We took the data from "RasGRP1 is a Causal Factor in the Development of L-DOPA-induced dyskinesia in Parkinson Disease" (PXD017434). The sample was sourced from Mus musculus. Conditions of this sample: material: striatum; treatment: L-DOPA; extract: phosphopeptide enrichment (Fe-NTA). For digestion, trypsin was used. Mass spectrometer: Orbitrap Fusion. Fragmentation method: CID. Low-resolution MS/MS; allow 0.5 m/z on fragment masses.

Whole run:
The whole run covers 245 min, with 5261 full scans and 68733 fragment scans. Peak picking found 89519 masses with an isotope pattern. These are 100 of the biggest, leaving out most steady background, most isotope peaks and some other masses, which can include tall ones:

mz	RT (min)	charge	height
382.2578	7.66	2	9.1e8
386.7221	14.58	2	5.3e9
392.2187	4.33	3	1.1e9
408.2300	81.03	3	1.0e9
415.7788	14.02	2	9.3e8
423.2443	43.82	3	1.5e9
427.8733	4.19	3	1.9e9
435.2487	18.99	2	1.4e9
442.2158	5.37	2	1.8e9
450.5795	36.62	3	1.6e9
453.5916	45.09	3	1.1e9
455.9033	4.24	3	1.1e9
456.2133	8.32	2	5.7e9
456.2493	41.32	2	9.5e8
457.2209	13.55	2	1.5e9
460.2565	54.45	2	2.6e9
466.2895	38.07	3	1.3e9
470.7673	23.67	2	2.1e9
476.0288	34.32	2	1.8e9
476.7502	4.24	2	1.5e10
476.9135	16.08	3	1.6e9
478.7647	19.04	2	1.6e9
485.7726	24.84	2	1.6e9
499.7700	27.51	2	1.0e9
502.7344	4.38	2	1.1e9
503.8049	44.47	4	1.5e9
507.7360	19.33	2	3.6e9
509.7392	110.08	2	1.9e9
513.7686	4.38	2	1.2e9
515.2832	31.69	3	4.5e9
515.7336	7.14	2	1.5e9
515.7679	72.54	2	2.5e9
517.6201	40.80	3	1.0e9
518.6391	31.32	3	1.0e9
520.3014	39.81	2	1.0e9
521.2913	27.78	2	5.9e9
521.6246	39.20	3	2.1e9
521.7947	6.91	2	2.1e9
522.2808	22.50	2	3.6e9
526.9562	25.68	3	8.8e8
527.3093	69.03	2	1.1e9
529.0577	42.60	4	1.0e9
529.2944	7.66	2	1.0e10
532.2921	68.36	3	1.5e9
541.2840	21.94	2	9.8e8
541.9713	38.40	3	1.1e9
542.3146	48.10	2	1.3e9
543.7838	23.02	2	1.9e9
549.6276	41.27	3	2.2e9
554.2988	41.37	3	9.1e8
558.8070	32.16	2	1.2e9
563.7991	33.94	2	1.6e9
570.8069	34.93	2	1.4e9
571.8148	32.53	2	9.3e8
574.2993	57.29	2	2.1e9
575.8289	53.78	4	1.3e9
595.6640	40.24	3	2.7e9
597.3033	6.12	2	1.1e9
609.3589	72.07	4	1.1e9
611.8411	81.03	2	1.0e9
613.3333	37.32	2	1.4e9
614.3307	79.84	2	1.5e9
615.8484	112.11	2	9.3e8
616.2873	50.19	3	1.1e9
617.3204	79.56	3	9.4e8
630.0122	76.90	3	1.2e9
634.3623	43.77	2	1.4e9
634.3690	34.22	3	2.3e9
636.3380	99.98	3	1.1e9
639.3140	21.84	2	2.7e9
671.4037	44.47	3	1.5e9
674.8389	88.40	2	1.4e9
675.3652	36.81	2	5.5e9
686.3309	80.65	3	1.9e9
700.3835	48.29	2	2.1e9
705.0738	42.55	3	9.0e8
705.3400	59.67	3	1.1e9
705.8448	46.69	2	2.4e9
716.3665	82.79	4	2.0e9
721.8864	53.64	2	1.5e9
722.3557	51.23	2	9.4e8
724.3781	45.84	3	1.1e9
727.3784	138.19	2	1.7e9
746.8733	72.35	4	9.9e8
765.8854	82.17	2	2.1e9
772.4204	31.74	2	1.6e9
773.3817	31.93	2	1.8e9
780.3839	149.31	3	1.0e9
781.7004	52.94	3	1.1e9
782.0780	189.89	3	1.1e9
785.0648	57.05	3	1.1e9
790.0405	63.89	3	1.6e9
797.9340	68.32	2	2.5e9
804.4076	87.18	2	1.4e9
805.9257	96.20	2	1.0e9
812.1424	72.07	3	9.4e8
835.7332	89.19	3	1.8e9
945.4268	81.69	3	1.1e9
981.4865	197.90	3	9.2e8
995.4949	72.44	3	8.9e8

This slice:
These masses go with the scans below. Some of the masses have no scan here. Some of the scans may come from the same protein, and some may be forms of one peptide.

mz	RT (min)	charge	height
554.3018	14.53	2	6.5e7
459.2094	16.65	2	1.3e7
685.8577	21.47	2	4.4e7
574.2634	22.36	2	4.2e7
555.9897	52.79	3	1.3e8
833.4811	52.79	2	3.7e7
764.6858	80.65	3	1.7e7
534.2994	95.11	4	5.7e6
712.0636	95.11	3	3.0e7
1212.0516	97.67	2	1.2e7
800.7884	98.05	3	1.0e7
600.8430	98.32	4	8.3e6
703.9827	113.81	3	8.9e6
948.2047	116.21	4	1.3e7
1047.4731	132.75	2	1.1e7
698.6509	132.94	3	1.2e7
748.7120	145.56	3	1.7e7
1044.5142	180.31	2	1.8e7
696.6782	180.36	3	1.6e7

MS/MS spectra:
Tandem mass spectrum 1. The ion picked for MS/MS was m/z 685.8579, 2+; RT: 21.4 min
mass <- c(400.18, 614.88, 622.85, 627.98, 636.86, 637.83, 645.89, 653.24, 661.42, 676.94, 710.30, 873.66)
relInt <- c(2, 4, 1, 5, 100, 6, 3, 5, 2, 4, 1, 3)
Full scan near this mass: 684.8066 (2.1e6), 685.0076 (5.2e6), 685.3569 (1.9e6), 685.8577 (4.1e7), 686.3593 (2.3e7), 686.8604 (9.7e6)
Marked peaks:
636.86  precursor-H3PO4^2
676.94  precursor-H2O^2
873.66  y5
661.42  y3
400.18  b2-H3PO4
710.30  b4
Leading candidate: (tmt)-TS(ph)PDREK(tmt) [moderate, 75%]; (tmt)-T(ph)SPDREK(tmt) [very low, 15%]
These differ only in where the modification sits.
From: Arginine/serine-rich coiled-coil protein 2 (Rsrc2, S4R2L4)

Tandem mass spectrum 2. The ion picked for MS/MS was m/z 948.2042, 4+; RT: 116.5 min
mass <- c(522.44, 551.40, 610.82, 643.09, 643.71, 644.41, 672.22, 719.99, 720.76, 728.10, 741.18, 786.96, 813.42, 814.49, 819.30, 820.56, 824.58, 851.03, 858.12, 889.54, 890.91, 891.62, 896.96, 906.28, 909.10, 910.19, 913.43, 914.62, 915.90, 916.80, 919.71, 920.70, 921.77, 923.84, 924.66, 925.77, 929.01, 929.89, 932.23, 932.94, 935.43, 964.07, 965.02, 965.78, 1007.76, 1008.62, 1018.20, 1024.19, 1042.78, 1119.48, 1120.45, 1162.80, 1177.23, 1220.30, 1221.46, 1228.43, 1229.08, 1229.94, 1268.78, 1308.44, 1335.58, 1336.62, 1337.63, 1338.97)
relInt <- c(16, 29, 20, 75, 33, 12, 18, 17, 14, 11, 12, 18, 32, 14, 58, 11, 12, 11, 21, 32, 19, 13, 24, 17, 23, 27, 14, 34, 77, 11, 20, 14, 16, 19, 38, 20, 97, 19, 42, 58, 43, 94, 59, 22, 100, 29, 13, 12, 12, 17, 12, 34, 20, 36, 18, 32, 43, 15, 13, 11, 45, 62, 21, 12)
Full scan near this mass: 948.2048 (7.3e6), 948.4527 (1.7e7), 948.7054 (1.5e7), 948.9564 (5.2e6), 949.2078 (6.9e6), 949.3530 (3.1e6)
Marked peaks:
1007.76  y14^2
964.07  y13^2
1336.62  y20^2
819.30  y18^3
1335.58  b11
932.23  b16^2
1228.43  y18^2
786.96  y17^3
672.22  y14^3
1119.48  b9
719.99  y9^2
1042.78  y5
1120.45  b9 M+1
Leading candidate: (tmt)-GGSLGC(cam)QTETDPDTQSPPYMGATS(ph)PPK(tmt)DK(tmt) [moderate, 70%]; (tmt)-GGSLGC(cam)QTETDPDTQSPPYMGAT(ph)SPPK(tmt)DK(tmt) [very low, 10%]; (tmt)-GGSLGC(cam)QTETDPDTQSPPY(ph)MGATSPPK(tmt)DK(tmt) [very low, 5%]
These differ only in where the modification sits.
From: Protein piccolo (Pclo, Q9QYX7)

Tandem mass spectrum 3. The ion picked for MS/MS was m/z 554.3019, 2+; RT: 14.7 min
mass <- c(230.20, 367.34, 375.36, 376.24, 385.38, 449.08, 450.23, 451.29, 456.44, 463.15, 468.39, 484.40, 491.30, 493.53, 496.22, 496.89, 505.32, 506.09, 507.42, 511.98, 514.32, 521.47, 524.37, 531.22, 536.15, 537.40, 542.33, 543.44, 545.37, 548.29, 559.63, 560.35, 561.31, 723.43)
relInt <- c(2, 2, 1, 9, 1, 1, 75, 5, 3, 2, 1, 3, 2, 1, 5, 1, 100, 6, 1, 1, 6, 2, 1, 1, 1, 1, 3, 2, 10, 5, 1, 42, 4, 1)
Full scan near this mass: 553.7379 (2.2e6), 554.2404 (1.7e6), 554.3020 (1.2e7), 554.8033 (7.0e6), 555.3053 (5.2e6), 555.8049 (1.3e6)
Marked peaks: nothing assigned
Leading candidate: unidentified

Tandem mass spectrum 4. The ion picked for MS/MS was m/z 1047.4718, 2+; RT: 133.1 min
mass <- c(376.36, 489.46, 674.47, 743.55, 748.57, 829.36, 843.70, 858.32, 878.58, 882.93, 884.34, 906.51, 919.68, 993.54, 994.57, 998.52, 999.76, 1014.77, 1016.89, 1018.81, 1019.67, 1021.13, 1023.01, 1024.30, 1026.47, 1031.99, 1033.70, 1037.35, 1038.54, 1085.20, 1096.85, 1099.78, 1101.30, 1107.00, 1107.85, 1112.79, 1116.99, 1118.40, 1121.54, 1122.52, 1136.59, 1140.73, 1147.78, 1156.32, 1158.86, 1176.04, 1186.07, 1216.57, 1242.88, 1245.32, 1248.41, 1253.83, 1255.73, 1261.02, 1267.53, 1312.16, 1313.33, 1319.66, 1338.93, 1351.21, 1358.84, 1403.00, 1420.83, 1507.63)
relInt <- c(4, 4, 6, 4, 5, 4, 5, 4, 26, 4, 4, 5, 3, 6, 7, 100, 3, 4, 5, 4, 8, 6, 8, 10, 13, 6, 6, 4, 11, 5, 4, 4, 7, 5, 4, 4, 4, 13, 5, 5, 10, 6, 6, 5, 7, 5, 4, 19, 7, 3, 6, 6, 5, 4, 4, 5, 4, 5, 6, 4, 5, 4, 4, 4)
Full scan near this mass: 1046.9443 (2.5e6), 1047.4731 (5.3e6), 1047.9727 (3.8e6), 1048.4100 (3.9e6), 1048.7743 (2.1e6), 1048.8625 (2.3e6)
Marked peaks:
998.52  precursor-H3PO4^2
878.58  y5
1216.57  b8
1118.40  b8-H3PO4
1038.54  precursor-H2O^2
1253.83  y8
674.47  b4
993.54  y6
376.36  y1
1420.83  y9
743.55  b5-H3PO4
489.46  y2
1507.63  b11-H3PO4
Leading candidate: (tmt)-AEEDS(ph)MEDPYELK(tmt) [very high, 99%]
From: Protein piccolo (Pclo, Q9QYX7)

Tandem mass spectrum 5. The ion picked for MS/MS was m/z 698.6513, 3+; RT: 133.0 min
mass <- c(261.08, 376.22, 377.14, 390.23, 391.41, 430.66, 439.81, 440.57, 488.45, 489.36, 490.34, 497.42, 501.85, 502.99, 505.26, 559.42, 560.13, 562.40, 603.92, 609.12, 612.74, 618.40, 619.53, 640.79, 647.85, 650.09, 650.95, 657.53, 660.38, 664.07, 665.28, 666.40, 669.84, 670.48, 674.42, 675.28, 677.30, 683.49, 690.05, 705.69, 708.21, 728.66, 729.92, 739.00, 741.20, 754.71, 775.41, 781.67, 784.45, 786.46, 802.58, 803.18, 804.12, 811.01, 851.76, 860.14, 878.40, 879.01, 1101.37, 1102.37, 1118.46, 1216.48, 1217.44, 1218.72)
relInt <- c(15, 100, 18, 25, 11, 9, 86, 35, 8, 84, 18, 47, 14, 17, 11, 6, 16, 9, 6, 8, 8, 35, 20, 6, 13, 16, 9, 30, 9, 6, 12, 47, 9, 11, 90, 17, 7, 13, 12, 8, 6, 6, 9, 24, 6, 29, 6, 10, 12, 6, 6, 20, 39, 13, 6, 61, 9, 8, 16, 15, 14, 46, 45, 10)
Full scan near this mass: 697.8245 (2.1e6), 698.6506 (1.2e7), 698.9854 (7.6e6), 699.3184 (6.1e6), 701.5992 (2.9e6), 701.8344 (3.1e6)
Same neutral mass as scan 4, in a different charge state and at about the same time. Recurring here: that scan's b4, b8, y1, y2 and y5.
Marked peaks:
376.22  y1
674.42  b4
439.81  y5^2
489.36  y2
860.14  b12^2
497.42  y6^2
666.40  precursor-H3PO4^3
1216.48  b8
618.40  y3
657.53  b9^2
739.00  b10^2
803.18  b11^2
377.14  y1 M+1
490.34  y2 M+1
675.28  b4 M+1
1101.37  b7
1118.46  b8-H3PO4
811.01  b12-H3PO4^2
690.05  b10-H3PO4^2
729.92  b10-H2O^2
878.40  y5
488.45  y6-H2O^2
559.42  b3
Leading candidate: (tmt)-AEEDS(ph)MEDPYELK(tmt) [very high, 99%]
From: Protein piccolo (Pclo, Q9QYX7)

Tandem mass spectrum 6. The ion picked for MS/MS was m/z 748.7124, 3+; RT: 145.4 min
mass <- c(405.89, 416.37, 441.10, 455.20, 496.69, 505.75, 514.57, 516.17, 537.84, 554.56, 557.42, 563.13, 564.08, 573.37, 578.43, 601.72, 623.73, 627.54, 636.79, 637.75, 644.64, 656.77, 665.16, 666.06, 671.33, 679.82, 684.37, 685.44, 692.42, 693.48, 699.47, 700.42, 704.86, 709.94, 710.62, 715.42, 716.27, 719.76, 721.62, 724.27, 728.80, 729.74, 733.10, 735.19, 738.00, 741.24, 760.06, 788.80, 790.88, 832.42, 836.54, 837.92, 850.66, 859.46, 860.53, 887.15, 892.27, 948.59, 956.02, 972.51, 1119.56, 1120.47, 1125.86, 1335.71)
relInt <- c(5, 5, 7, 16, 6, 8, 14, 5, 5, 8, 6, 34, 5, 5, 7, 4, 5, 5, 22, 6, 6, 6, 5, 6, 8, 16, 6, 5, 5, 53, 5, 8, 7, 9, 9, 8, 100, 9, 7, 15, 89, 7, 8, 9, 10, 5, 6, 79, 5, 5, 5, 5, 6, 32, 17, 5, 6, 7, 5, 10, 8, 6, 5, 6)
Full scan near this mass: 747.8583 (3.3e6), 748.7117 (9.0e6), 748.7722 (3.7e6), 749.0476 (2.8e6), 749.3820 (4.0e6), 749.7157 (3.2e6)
Marked peaks:
716.27  precursor-H3PO4^3
728.80  b10^2
788.80  y7
693.48  b9^2
563.13  b7^2
859.46  y8
636.79  b8^2
860.53  y8 M+1
679.82  b10-H3PO4^2
455.20  b2-H3PO4 or b5^2
514.57  b7-H3PO4^2
972.51  y9
719.76  b10-H2O^2
1119.56  y10
948.59  b14^2
578.43  y5
644.64  b9-H3PO4^2
1120.47  y10 M+1
1335.71  y12
Leading candidate: (tmt)-RS(ph)QEVTDFLAPLQTSSR [high, 95%]
From: Protein piccolo (Pclo, Q9QYX7)

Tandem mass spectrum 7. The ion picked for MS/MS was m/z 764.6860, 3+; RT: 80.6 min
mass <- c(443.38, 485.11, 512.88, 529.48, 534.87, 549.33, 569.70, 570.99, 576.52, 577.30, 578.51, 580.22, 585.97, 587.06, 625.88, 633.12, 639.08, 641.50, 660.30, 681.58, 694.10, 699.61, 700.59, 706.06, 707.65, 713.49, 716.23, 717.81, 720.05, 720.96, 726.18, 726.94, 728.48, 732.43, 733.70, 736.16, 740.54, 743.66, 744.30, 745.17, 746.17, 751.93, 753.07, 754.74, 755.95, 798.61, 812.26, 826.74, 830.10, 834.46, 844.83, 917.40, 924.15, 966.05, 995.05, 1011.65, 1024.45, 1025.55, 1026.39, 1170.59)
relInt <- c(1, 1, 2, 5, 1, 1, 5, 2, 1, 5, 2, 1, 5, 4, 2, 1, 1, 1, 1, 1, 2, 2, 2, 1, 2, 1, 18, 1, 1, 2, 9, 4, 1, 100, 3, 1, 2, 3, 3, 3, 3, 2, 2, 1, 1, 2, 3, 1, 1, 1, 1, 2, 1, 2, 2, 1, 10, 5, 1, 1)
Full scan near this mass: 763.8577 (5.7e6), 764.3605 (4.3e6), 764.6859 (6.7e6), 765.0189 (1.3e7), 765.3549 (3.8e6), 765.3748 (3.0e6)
Marked peaks:
732.43  precursor-H3PO4^3
716.23  y12-H2O^2 or y12-NH3^2
1024.45  y8
585.97  b9-H3PO4^2
1025.55  y8 M+1
529.48  b8-H3PO4^2
812.26  b13-H3PO4^2
625.88  b9-H2O^2
Leading candidate: (tmt)-DQFGS(ph)SHSLPEVQQHMR [low, 40%]; (tmt)-DQFGSS(ph)HSLPEVQQHMR [very low, 35%]; (tmt)-DQFGSSHS(ph)LPEVQQHMR [very low, 20%]
These differ only in where the modification sits.
From: Protein piccolo (Pclo, Q9QYX7)

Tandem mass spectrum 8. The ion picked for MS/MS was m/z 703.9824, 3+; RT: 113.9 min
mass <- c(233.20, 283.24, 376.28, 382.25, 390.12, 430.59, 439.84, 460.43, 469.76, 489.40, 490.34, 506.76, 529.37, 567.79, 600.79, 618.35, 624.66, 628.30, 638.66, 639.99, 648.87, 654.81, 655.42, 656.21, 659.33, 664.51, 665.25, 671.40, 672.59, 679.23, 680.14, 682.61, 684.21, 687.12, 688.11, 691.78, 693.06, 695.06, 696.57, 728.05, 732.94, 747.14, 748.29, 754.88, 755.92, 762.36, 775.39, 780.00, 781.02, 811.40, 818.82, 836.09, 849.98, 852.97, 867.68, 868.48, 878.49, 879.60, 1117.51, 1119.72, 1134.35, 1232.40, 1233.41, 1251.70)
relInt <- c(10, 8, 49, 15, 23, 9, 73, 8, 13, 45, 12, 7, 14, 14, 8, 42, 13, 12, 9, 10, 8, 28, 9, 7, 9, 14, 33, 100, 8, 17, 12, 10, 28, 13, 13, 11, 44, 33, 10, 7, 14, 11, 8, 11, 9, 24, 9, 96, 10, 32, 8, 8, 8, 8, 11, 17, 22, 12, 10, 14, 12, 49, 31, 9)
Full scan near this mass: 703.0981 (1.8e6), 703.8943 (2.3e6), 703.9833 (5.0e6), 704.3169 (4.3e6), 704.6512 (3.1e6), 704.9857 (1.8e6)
Compared with scan 5, this peptide measures about 15.99 Da heavier. Shared peaks include that scan's y1, y2, y3, y5 and y5^2. Moved by the same mass, divided by the ion's charge: scan 5's b7 to 1117.51, b8 to 1232.40, b9^2 to 665.25, b11^2 to 811.40, b12^2 to 867.68.
Marked peaks:
671.40  precursor-H3PO4^3
439.84  y5^2
376.28  y1
1232.40  b8
489.40  y2
618.35  y3
665.25  b9^2
811.40  b11^2
1233.41  b8 M+1
762.36  b11-H3PO4^2
878.49  y5
567.79  b8-H3PO4^2
879.60  y5 M+1
490.34  y2 M+1
867.68  b12^2
1117.51  b7
818.82  b12-H3PO4^2
Leading candidate: (tmt)-AEEDS(ph)M(ox)EDPYELK(tmt) [very high, 99%]
From: Protein piccolo (Pclo, Q9QYX7)

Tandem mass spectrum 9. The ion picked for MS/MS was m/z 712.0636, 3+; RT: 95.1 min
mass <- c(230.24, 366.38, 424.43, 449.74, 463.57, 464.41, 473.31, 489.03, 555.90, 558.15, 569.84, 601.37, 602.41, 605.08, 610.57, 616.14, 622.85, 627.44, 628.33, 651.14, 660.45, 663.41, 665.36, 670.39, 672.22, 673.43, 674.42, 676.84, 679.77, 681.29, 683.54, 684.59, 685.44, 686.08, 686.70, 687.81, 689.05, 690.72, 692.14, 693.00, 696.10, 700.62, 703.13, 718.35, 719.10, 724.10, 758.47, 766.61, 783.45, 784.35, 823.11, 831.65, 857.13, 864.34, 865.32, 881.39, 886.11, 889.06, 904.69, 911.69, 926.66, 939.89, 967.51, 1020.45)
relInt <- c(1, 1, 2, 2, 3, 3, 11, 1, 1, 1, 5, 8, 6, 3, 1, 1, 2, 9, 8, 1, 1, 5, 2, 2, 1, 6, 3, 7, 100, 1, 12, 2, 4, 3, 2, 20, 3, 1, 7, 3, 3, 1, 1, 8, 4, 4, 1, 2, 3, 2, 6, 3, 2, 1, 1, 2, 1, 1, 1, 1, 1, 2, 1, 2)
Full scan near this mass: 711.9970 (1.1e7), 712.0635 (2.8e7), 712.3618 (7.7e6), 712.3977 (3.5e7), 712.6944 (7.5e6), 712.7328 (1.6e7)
Marked peaks:
679.77  precursor-H3PO4^3
627.44  b7^2
601.37  y3
718.35  b9-H3PO4^2
569.84  b6^2
605.08  y8^2
783.45  y5-H3PO4
881.39  y5
449.74  y6-H3PO4^2
Leading candidate: (tmt)-EK(tmt)PLPDDIS(ph)PQK(tmt) [very high, 99%]
From: Protein piccolo (Pclo, Q9QYX7)

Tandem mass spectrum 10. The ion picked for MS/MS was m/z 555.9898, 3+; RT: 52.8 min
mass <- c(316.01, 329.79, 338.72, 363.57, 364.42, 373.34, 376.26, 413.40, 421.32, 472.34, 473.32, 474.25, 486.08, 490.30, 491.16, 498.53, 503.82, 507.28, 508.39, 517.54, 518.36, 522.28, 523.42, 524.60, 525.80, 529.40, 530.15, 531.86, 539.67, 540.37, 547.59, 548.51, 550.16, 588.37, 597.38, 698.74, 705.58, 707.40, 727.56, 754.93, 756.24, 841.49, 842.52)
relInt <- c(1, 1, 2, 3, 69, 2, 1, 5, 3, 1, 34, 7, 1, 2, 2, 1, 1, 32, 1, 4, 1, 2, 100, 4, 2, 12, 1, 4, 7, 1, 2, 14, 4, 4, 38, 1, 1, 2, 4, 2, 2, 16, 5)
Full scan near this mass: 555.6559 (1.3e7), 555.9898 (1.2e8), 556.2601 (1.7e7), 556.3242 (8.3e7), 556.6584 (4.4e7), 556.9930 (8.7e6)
Marked peaks:
523.42  precursor-H3PO4^3
364.42  b3-H3PO4^2
597.38  b7^2
473.32  y2
841.49  y6
548.51  b7-H3PO4^2
474.25  y2 M+1
842.52  y6 M+1
727.56  b3-H3PO4
550.16  precursor-H2O^3
588.37  y3
421.32  y6^2
490.30  b5^2
Leading candidate: (tmt)-AK(tmt)S(ph)PGVDPK(tmt) [very high, 99%]
From: Protein piccolo (Pclo, Q9QYX7)

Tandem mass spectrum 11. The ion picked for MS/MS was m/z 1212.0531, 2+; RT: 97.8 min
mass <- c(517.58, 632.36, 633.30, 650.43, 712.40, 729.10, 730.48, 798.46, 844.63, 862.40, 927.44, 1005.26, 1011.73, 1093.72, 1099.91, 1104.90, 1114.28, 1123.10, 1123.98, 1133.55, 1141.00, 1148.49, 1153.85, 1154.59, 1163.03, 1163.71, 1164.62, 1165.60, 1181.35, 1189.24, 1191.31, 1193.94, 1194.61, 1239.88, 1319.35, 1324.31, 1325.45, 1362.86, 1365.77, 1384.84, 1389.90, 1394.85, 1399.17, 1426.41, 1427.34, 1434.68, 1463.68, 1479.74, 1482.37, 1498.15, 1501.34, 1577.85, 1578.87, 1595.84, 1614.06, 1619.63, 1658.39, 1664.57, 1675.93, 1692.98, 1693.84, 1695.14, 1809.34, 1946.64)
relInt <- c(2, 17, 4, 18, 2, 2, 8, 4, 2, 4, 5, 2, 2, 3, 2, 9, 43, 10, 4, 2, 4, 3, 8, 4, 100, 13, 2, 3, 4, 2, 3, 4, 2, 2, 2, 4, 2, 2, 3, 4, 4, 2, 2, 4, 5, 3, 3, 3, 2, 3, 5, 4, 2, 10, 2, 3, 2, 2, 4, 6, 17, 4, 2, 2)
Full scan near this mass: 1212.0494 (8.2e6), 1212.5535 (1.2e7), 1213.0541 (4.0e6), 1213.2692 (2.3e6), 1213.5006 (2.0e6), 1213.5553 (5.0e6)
Marked peaks:
1163.03  precursor-H3PO4^2
632.36  b4-H3PO4
1693.84  y13
1595.84  y13-H3PO4
730.48  b4
633.30  b4-H3PO4 M+1
798.46  y13-H3PO4^2
1675.93  y13-H2O
862.40  y8
1463.68  b9-H3PO4
729.10  b5-H3PO4
1394.85  b8
Leading candidate: (tmt)-S(ph)MSDPK(tmt)PLS(ph)PTADESSR [low, 40%]; (tmt)-SMS(ph)DPK(tmt)PLS(ph)PTADESSR [very low, 30%]; none of these [very low, 30%]
These differ only in where the modification sits.
From: Protein piccolo (Pclo, Q9QYX7), if the peptide is right

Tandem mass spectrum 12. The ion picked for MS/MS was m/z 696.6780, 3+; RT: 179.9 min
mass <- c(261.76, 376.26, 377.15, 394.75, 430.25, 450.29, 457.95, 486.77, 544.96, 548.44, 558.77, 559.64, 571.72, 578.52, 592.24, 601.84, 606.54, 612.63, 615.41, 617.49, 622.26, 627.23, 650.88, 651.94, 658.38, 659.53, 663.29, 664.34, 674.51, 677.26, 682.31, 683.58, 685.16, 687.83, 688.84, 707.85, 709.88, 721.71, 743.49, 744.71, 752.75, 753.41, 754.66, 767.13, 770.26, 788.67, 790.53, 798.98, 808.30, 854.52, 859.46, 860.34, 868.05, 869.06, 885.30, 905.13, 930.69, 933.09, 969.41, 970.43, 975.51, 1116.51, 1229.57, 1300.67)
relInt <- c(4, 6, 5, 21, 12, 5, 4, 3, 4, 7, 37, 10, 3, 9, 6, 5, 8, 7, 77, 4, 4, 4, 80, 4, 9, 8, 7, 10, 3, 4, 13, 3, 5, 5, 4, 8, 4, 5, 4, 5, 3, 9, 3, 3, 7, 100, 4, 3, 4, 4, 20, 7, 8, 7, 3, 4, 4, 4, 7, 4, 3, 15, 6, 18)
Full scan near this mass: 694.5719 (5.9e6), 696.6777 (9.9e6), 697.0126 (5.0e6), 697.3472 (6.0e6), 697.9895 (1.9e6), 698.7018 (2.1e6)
Relative to scan 6, the neutral mass is about 156.10 Da lighter. Recurring here: scan 6's y5, y7 and y8. Moved by the same mass, divided by the ion's charge: that scan's b8^2 to 558.77 (b7^2 here), b9^2 to 615.41 (b8^2 here), b10^2 to 650.88 (b9^2 here).
Marked peaks:
788.67  y7
650.88  b9^2
615.41  b8^2
558.77  b7^2
394.75  y7^2
859.46  y8
1300.67  b9
1116.51  b7
430.25  y8^2
664.34  precursor-H3PO4^3
753.41  b4
578.52  y5
860.34  y8 M+1
969.41  b6
1229.57  b8
601.84  b9-H3PO4^2
450.29  y4
854.52  b5
970.43  b6 M+1
486.77  y9^2
Leading candidate: (tmt)-S(ph)QEVTDFLAPLQTSSR [high, 90%]; (tmt)-SQEVT(ph)DFLAPLQTSSR [very low, 10%]
These differ only in where the modification sits.
From: Protein piccolo (Pclo, Q9QYX7)

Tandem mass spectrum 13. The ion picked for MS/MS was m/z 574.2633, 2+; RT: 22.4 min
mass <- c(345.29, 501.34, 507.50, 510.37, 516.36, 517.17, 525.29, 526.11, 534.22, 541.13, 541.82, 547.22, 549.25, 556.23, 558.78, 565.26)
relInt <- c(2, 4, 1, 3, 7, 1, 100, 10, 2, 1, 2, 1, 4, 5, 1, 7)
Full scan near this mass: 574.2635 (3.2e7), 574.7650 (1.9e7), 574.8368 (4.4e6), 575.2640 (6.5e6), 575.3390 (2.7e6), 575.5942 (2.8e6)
Marked peaks:
525.29  precursor-H3PO4^2
565.26  precursor-H2O^2
501.34  b3-H3PO4
549.25  y5
Leading candidate: (tmt)-DSS(ph)SSSLR [low, 45%]; (tmt)-DS(ph)SSSSLR [very low, 35%]; none of these [very low, 20%]
These differ only in where the modification sits.
From: Protein piccolo (Pclo, Q9QYX7), if the peptide is right

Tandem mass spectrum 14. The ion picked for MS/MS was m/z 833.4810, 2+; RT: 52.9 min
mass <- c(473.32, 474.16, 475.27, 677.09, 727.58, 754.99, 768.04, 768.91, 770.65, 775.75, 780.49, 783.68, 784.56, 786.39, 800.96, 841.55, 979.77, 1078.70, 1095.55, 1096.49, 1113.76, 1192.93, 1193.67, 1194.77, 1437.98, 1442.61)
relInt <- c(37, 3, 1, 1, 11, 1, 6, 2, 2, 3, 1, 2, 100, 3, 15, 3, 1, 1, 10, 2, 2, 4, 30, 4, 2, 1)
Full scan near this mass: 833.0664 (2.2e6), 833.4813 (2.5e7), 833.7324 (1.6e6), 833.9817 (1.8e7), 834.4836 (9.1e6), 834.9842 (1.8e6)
Marked peaks:
784.56  precursor-H3PO4^2
473.32  y2
1193.67  b7
727.58  b3-H3PO4
1095.55  b7-H3PO4
1192.93  b8-H3PO4
1194.77  b7 M+1
841.55  y6
474.16  y2 M+1
1096.49  b7-H3PO4 M+1
1078.70  b6
Leading candidate: (tmt)-AK(tmt)S(ph)PGVDPK(tmt) [very high, 99%]
From: Protein piccolo (Pclo, Q9QYX7)

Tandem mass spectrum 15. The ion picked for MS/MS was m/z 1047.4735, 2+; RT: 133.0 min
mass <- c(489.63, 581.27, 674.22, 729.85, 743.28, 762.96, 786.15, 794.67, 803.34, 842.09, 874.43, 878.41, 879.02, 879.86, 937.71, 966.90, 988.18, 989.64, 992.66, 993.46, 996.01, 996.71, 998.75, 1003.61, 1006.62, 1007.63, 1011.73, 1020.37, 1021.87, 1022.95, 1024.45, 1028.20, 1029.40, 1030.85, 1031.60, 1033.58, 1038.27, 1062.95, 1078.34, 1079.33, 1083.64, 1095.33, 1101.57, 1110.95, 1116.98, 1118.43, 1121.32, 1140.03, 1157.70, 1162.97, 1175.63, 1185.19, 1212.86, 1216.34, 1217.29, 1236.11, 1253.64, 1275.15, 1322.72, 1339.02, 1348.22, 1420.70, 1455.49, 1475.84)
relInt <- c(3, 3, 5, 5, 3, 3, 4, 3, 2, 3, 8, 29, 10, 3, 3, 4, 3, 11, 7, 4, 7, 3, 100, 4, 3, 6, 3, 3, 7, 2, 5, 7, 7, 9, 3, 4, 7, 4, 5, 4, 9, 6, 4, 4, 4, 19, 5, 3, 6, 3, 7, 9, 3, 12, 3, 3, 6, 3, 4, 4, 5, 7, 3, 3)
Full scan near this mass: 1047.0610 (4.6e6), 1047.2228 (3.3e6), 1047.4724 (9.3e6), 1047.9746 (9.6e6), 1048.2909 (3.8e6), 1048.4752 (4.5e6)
Same neutral mass as scan 5, in a different charge state and at about the same time. Recurring here: that scan's b4, b7, b8 and y5.
Marked peaks:
998.75  precursor-H3PO4^2
878.41  y5
1118.43  b8-H3PO4
1216.34  b8
874.43  b6-H3PO4
1420.70  y9
1253.64  y8
674.22  b4
1101.57  b7
1322.72  y9-H3PO4
743.28  b5-H3PO4
1217.29  b8 M+1
Leading candidate: (tmt)-AEEDS(ph)MEDPYELK(tmt) [very high, 99%]
From: Protein piccolo (Pclo, Q9QYX7)

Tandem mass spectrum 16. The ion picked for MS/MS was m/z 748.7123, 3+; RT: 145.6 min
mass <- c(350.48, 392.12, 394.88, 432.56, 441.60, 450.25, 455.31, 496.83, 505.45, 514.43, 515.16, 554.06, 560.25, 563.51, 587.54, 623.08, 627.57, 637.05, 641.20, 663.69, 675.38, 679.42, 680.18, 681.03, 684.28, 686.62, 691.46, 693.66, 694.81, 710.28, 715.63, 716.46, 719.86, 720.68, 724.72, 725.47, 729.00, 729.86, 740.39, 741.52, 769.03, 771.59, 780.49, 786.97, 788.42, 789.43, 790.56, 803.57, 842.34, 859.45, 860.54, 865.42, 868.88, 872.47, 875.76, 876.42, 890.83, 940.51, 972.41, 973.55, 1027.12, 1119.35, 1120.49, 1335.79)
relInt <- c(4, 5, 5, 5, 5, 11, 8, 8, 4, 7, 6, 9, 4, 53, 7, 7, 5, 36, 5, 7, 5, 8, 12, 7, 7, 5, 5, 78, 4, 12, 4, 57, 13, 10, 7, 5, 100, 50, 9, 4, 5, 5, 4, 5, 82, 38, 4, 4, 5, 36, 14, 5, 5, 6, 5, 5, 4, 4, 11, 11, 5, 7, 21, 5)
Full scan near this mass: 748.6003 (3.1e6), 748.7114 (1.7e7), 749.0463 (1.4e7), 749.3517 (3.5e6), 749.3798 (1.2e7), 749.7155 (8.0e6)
Marked peaks:
729.00  b10^2
788.42  y7
693.66  b9^2
716.46  precursor-H3PO4^3
563.51  b7^2
789.43  y7 M+1
637.05  b8^2
859.45  y8
860.54  y8 M+1
719.86  b10-H2O^2
680.18  b10-H3PO4^2
450.25  y4
972.41  y9
455.31  b2-H2O
496.83  b6-H2O^2
514.43  b7-H3PO4^2
691.46  y6
Leading candidate: (tmt)-RSQEVT(ph)DFLAPLQTSSR [low, 45%]; (tmt)-RS(ph)QEVTDFLAPLQTSSR [low, 45%]
These differ only in where the modification sits.
From: Protein piccolo (Pclo, Q9QYX7)

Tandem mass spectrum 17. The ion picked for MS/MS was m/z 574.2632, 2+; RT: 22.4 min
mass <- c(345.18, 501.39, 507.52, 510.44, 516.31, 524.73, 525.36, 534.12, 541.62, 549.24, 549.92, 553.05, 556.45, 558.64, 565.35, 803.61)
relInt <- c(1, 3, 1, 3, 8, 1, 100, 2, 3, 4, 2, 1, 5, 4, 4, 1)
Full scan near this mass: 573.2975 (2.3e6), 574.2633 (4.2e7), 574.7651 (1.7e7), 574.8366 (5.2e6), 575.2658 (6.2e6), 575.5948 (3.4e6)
Marked peaks:
525.36  precursor-H3PO4^2
565.35  precursor-H2O^2
549.24  y5
501.39  b3-H3PO4
345.18  b1
Leading candidate: (tmt)-DS(ph)SSSSLR [low, 40%]; (tmt)-DSS(ph)SSSLR [low, 40%]; none of these [very low, 20%]
These differ only in where the modification sits.
From: Protein piccolo (Pclo, Q9QYX7), if the peptide is right

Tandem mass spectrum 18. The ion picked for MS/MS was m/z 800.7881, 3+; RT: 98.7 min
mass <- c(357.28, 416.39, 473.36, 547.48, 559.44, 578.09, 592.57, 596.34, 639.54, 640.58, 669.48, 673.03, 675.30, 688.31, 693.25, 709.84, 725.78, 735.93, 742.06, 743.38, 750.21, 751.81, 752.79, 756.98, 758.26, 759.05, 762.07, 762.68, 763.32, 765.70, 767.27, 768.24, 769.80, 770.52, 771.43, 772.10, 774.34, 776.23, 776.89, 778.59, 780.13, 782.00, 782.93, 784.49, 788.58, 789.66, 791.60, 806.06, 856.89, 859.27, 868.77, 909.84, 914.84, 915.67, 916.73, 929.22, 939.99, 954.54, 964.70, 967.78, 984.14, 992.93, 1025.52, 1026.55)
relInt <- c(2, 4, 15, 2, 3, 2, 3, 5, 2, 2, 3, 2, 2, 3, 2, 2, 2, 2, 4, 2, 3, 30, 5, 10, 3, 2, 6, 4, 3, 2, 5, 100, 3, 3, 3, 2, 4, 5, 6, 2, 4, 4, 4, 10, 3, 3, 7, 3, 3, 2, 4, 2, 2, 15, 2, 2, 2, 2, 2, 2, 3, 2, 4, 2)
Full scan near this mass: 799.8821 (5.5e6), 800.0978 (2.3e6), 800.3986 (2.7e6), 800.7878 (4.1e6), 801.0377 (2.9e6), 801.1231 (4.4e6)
Marked peaks:
768.24  precursor-H3PO4^3
473.36  y2
915.67  b14-H3PO4^2
1025.52  b8
416.39  b2
1026.55  b8 M+1
954.54  b7
Leading candidate: (tmt)-ADPTVQLAPSPPK(tmt)S(ph)PK(tmt) [high, 95%]
From: Protein piccolo (Pclo, Q9QYX7)

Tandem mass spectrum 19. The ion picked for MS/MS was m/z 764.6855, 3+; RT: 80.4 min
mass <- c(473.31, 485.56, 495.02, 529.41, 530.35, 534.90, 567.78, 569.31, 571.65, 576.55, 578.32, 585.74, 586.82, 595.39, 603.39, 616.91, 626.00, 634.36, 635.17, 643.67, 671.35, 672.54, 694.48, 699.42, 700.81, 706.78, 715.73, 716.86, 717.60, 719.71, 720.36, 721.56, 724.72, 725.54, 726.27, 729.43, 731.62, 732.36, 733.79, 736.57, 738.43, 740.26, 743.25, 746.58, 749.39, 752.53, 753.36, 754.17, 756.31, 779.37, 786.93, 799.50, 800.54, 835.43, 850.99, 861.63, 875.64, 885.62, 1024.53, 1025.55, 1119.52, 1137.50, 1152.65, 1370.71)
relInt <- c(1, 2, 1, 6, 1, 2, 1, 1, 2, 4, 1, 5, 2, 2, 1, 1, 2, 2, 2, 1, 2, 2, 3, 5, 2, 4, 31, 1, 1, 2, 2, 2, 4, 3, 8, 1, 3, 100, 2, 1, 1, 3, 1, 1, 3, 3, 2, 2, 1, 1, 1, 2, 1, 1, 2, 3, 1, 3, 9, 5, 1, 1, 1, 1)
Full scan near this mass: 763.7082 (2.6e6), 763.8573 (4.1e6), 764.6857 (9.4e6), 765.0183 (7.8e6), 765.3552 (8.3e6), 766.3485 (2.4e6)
Marked peaks:
732.36  precursor-H3PO4^3
715.73  y12-H3PO4^2
1024.53  y8
529.41  b8-H3PO4^2
1025.55  y8 M+1
585.74  b9-H3PO4^2
699.42  y5
626.00  b9-H2O^2
634.36  b10-H3PO4^2
Leading candidate: (tmt)-DQFGSSHS(ph)LPEVQQHMR [low, 60%]; (tmt)-DQFGS(ph)SHSLPEVQQHMR [very low, 25%]; (tmt)-DQFGSS(ph)HSLPEVQQHMR [very low, 10%]
These differ only in where the modification sits.
From: Protein piccolo (Pclo, Q9QYX7)

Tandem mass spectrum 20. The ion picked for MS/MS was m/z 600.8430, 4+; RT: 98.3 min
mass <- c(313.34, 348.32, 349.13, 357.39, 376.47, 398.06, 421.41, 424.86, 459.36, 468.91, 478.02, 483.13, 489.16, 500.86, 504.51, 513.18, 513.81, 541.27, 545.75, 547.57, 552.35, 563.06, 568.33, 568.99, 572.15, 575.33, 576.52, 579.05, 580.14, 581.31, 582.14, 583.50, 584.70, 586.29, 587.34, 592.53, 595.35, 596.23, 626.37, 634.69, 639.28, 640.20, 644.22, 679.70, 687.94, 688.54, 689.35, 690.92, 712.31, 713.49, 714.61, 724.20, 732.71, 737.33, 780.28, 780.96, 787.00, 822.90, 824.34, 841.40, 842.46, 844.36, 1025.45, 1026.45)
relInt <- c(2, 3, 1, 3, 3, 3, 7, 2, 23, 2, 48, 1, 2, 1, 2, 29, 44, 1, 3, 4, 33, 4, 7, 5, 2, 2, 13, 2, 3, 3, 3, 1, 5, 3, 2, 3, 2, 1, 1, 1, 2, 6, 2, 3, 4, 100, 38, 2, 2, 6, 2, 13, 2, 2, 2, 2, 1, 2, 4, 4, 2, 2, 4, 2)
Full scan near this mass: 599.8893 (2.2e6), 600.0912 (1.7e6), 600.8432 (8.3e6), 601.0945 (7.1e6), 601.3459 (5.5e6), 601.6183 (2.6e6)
Marked peaks:
688.54  y8^2
513.18  b3
459.36  y8^3
576.52  precursor-H3PO4^4
724.20  y9^2
640.20  y3
841.40  b6
1025.45  b8
824.34  b6-NH3
586.29  a4
780.28  y10^2
842.46  b6 M+1
639.28  y8-H3PO4^2
1026.45  b8 M+1
Leading candidate: (tmt)-ADPTVQLAPSPPK(tmt)S(ph)PK(tmt) [moderate, 70%]; (tmt)-ADPTVQLAPS(ph)PPK(tmt)SPK(tmt) [very low, 30%]
These differ only in where the modification sits.
From: Protein piccolo (Pclo, Q9QYX7)

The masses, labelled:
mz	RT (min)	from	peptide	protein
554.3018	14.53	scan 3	unassigned	-
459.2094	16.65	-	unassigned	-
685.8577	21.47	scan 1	(tmt)-TS(ph)PDREK(tmt) (site uncertain)	Rsrc2
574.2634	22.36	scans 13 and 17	(tmt)-DSS(ph)SSSLR (only a guess)	Pclo, if the peptide is right
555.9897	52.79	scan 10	(tmt)-AK(tmt)S(ph)PGVDPK(tmt)	Pclo
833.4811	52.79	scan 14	(tmt)-AK(tmt)S(ph)PGVDPK(tmt)	Pclo
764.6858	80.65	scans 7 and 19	(tmt)-DQFGSSHS(ph)LPEVQQHMR (site uncertain)	Pclo
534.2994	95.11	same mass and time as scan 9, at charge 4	(tmt)-EK(tmt)PLPDDIS(ph)PQK(tmt)	Pclo
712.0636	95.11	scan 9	(tmt)-EK(tmt)PLPDDIS(ph)PQK(tmt)	Pclo
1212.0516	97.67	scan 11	(tmt)-S(ph)MSDPK(tmt)PLS(ph)PTADESSR (only a guess)	Pclo, if the peptide is right
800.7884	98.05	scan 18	(tmt)-ADPTVQLAPSPPK(tmt)S(ph)PK(tmt)	Pclo
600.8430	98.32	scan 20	(tmt)-ADPTVQLAPSPPK(tmt)S(ph)PK(tmt) (site uncertain)	Pclo
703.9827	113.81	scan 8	(tmt)-AEEDS(ph)M(ox)EDPYELK(tmt)	Pclo
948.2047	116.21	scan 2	(tmt)-GGSLGC(cam)QTETDPDTQSPPYMGATS(ph)PPK(tmt)DK(tmt) (site uncertain)	Pclo
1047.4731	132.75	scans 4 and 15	(tmt)-AEEDS(ph)MEDPYELK(tmt)	Pclo
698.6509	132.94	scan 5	(tmt)-AEEDS(ph)MEDPYELK(tmt)	Pclo
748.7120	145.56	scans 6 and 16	(tmt)-RS(ph)QEVTDFLAPLQTSSR	Pclo
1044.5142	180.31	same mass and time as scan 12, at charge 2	(tmt)-S(ph)QEVTDFLAPLQTSSR (site uncertain)	Pclo
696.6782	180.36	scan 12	(tmt)-S(ph)QEVTDFLAPLQTSSR (site uncertain)	Pclo

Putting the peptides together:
- Scans 2, 4, 5, 6, 7, 8, 9, 10, 12, 14, 15, 16, 18, 19 and 20: 8 peptides of Protein piccolo (Pclo, Q9QYX7). These scans cover residues 3491-3519, 3536-3551, 3574-3585, 4015-4031, 4038-4050, 4318-4334 and 4542-4550 of its 5068 residues. Scans 11, 13 and 17 may belong here too.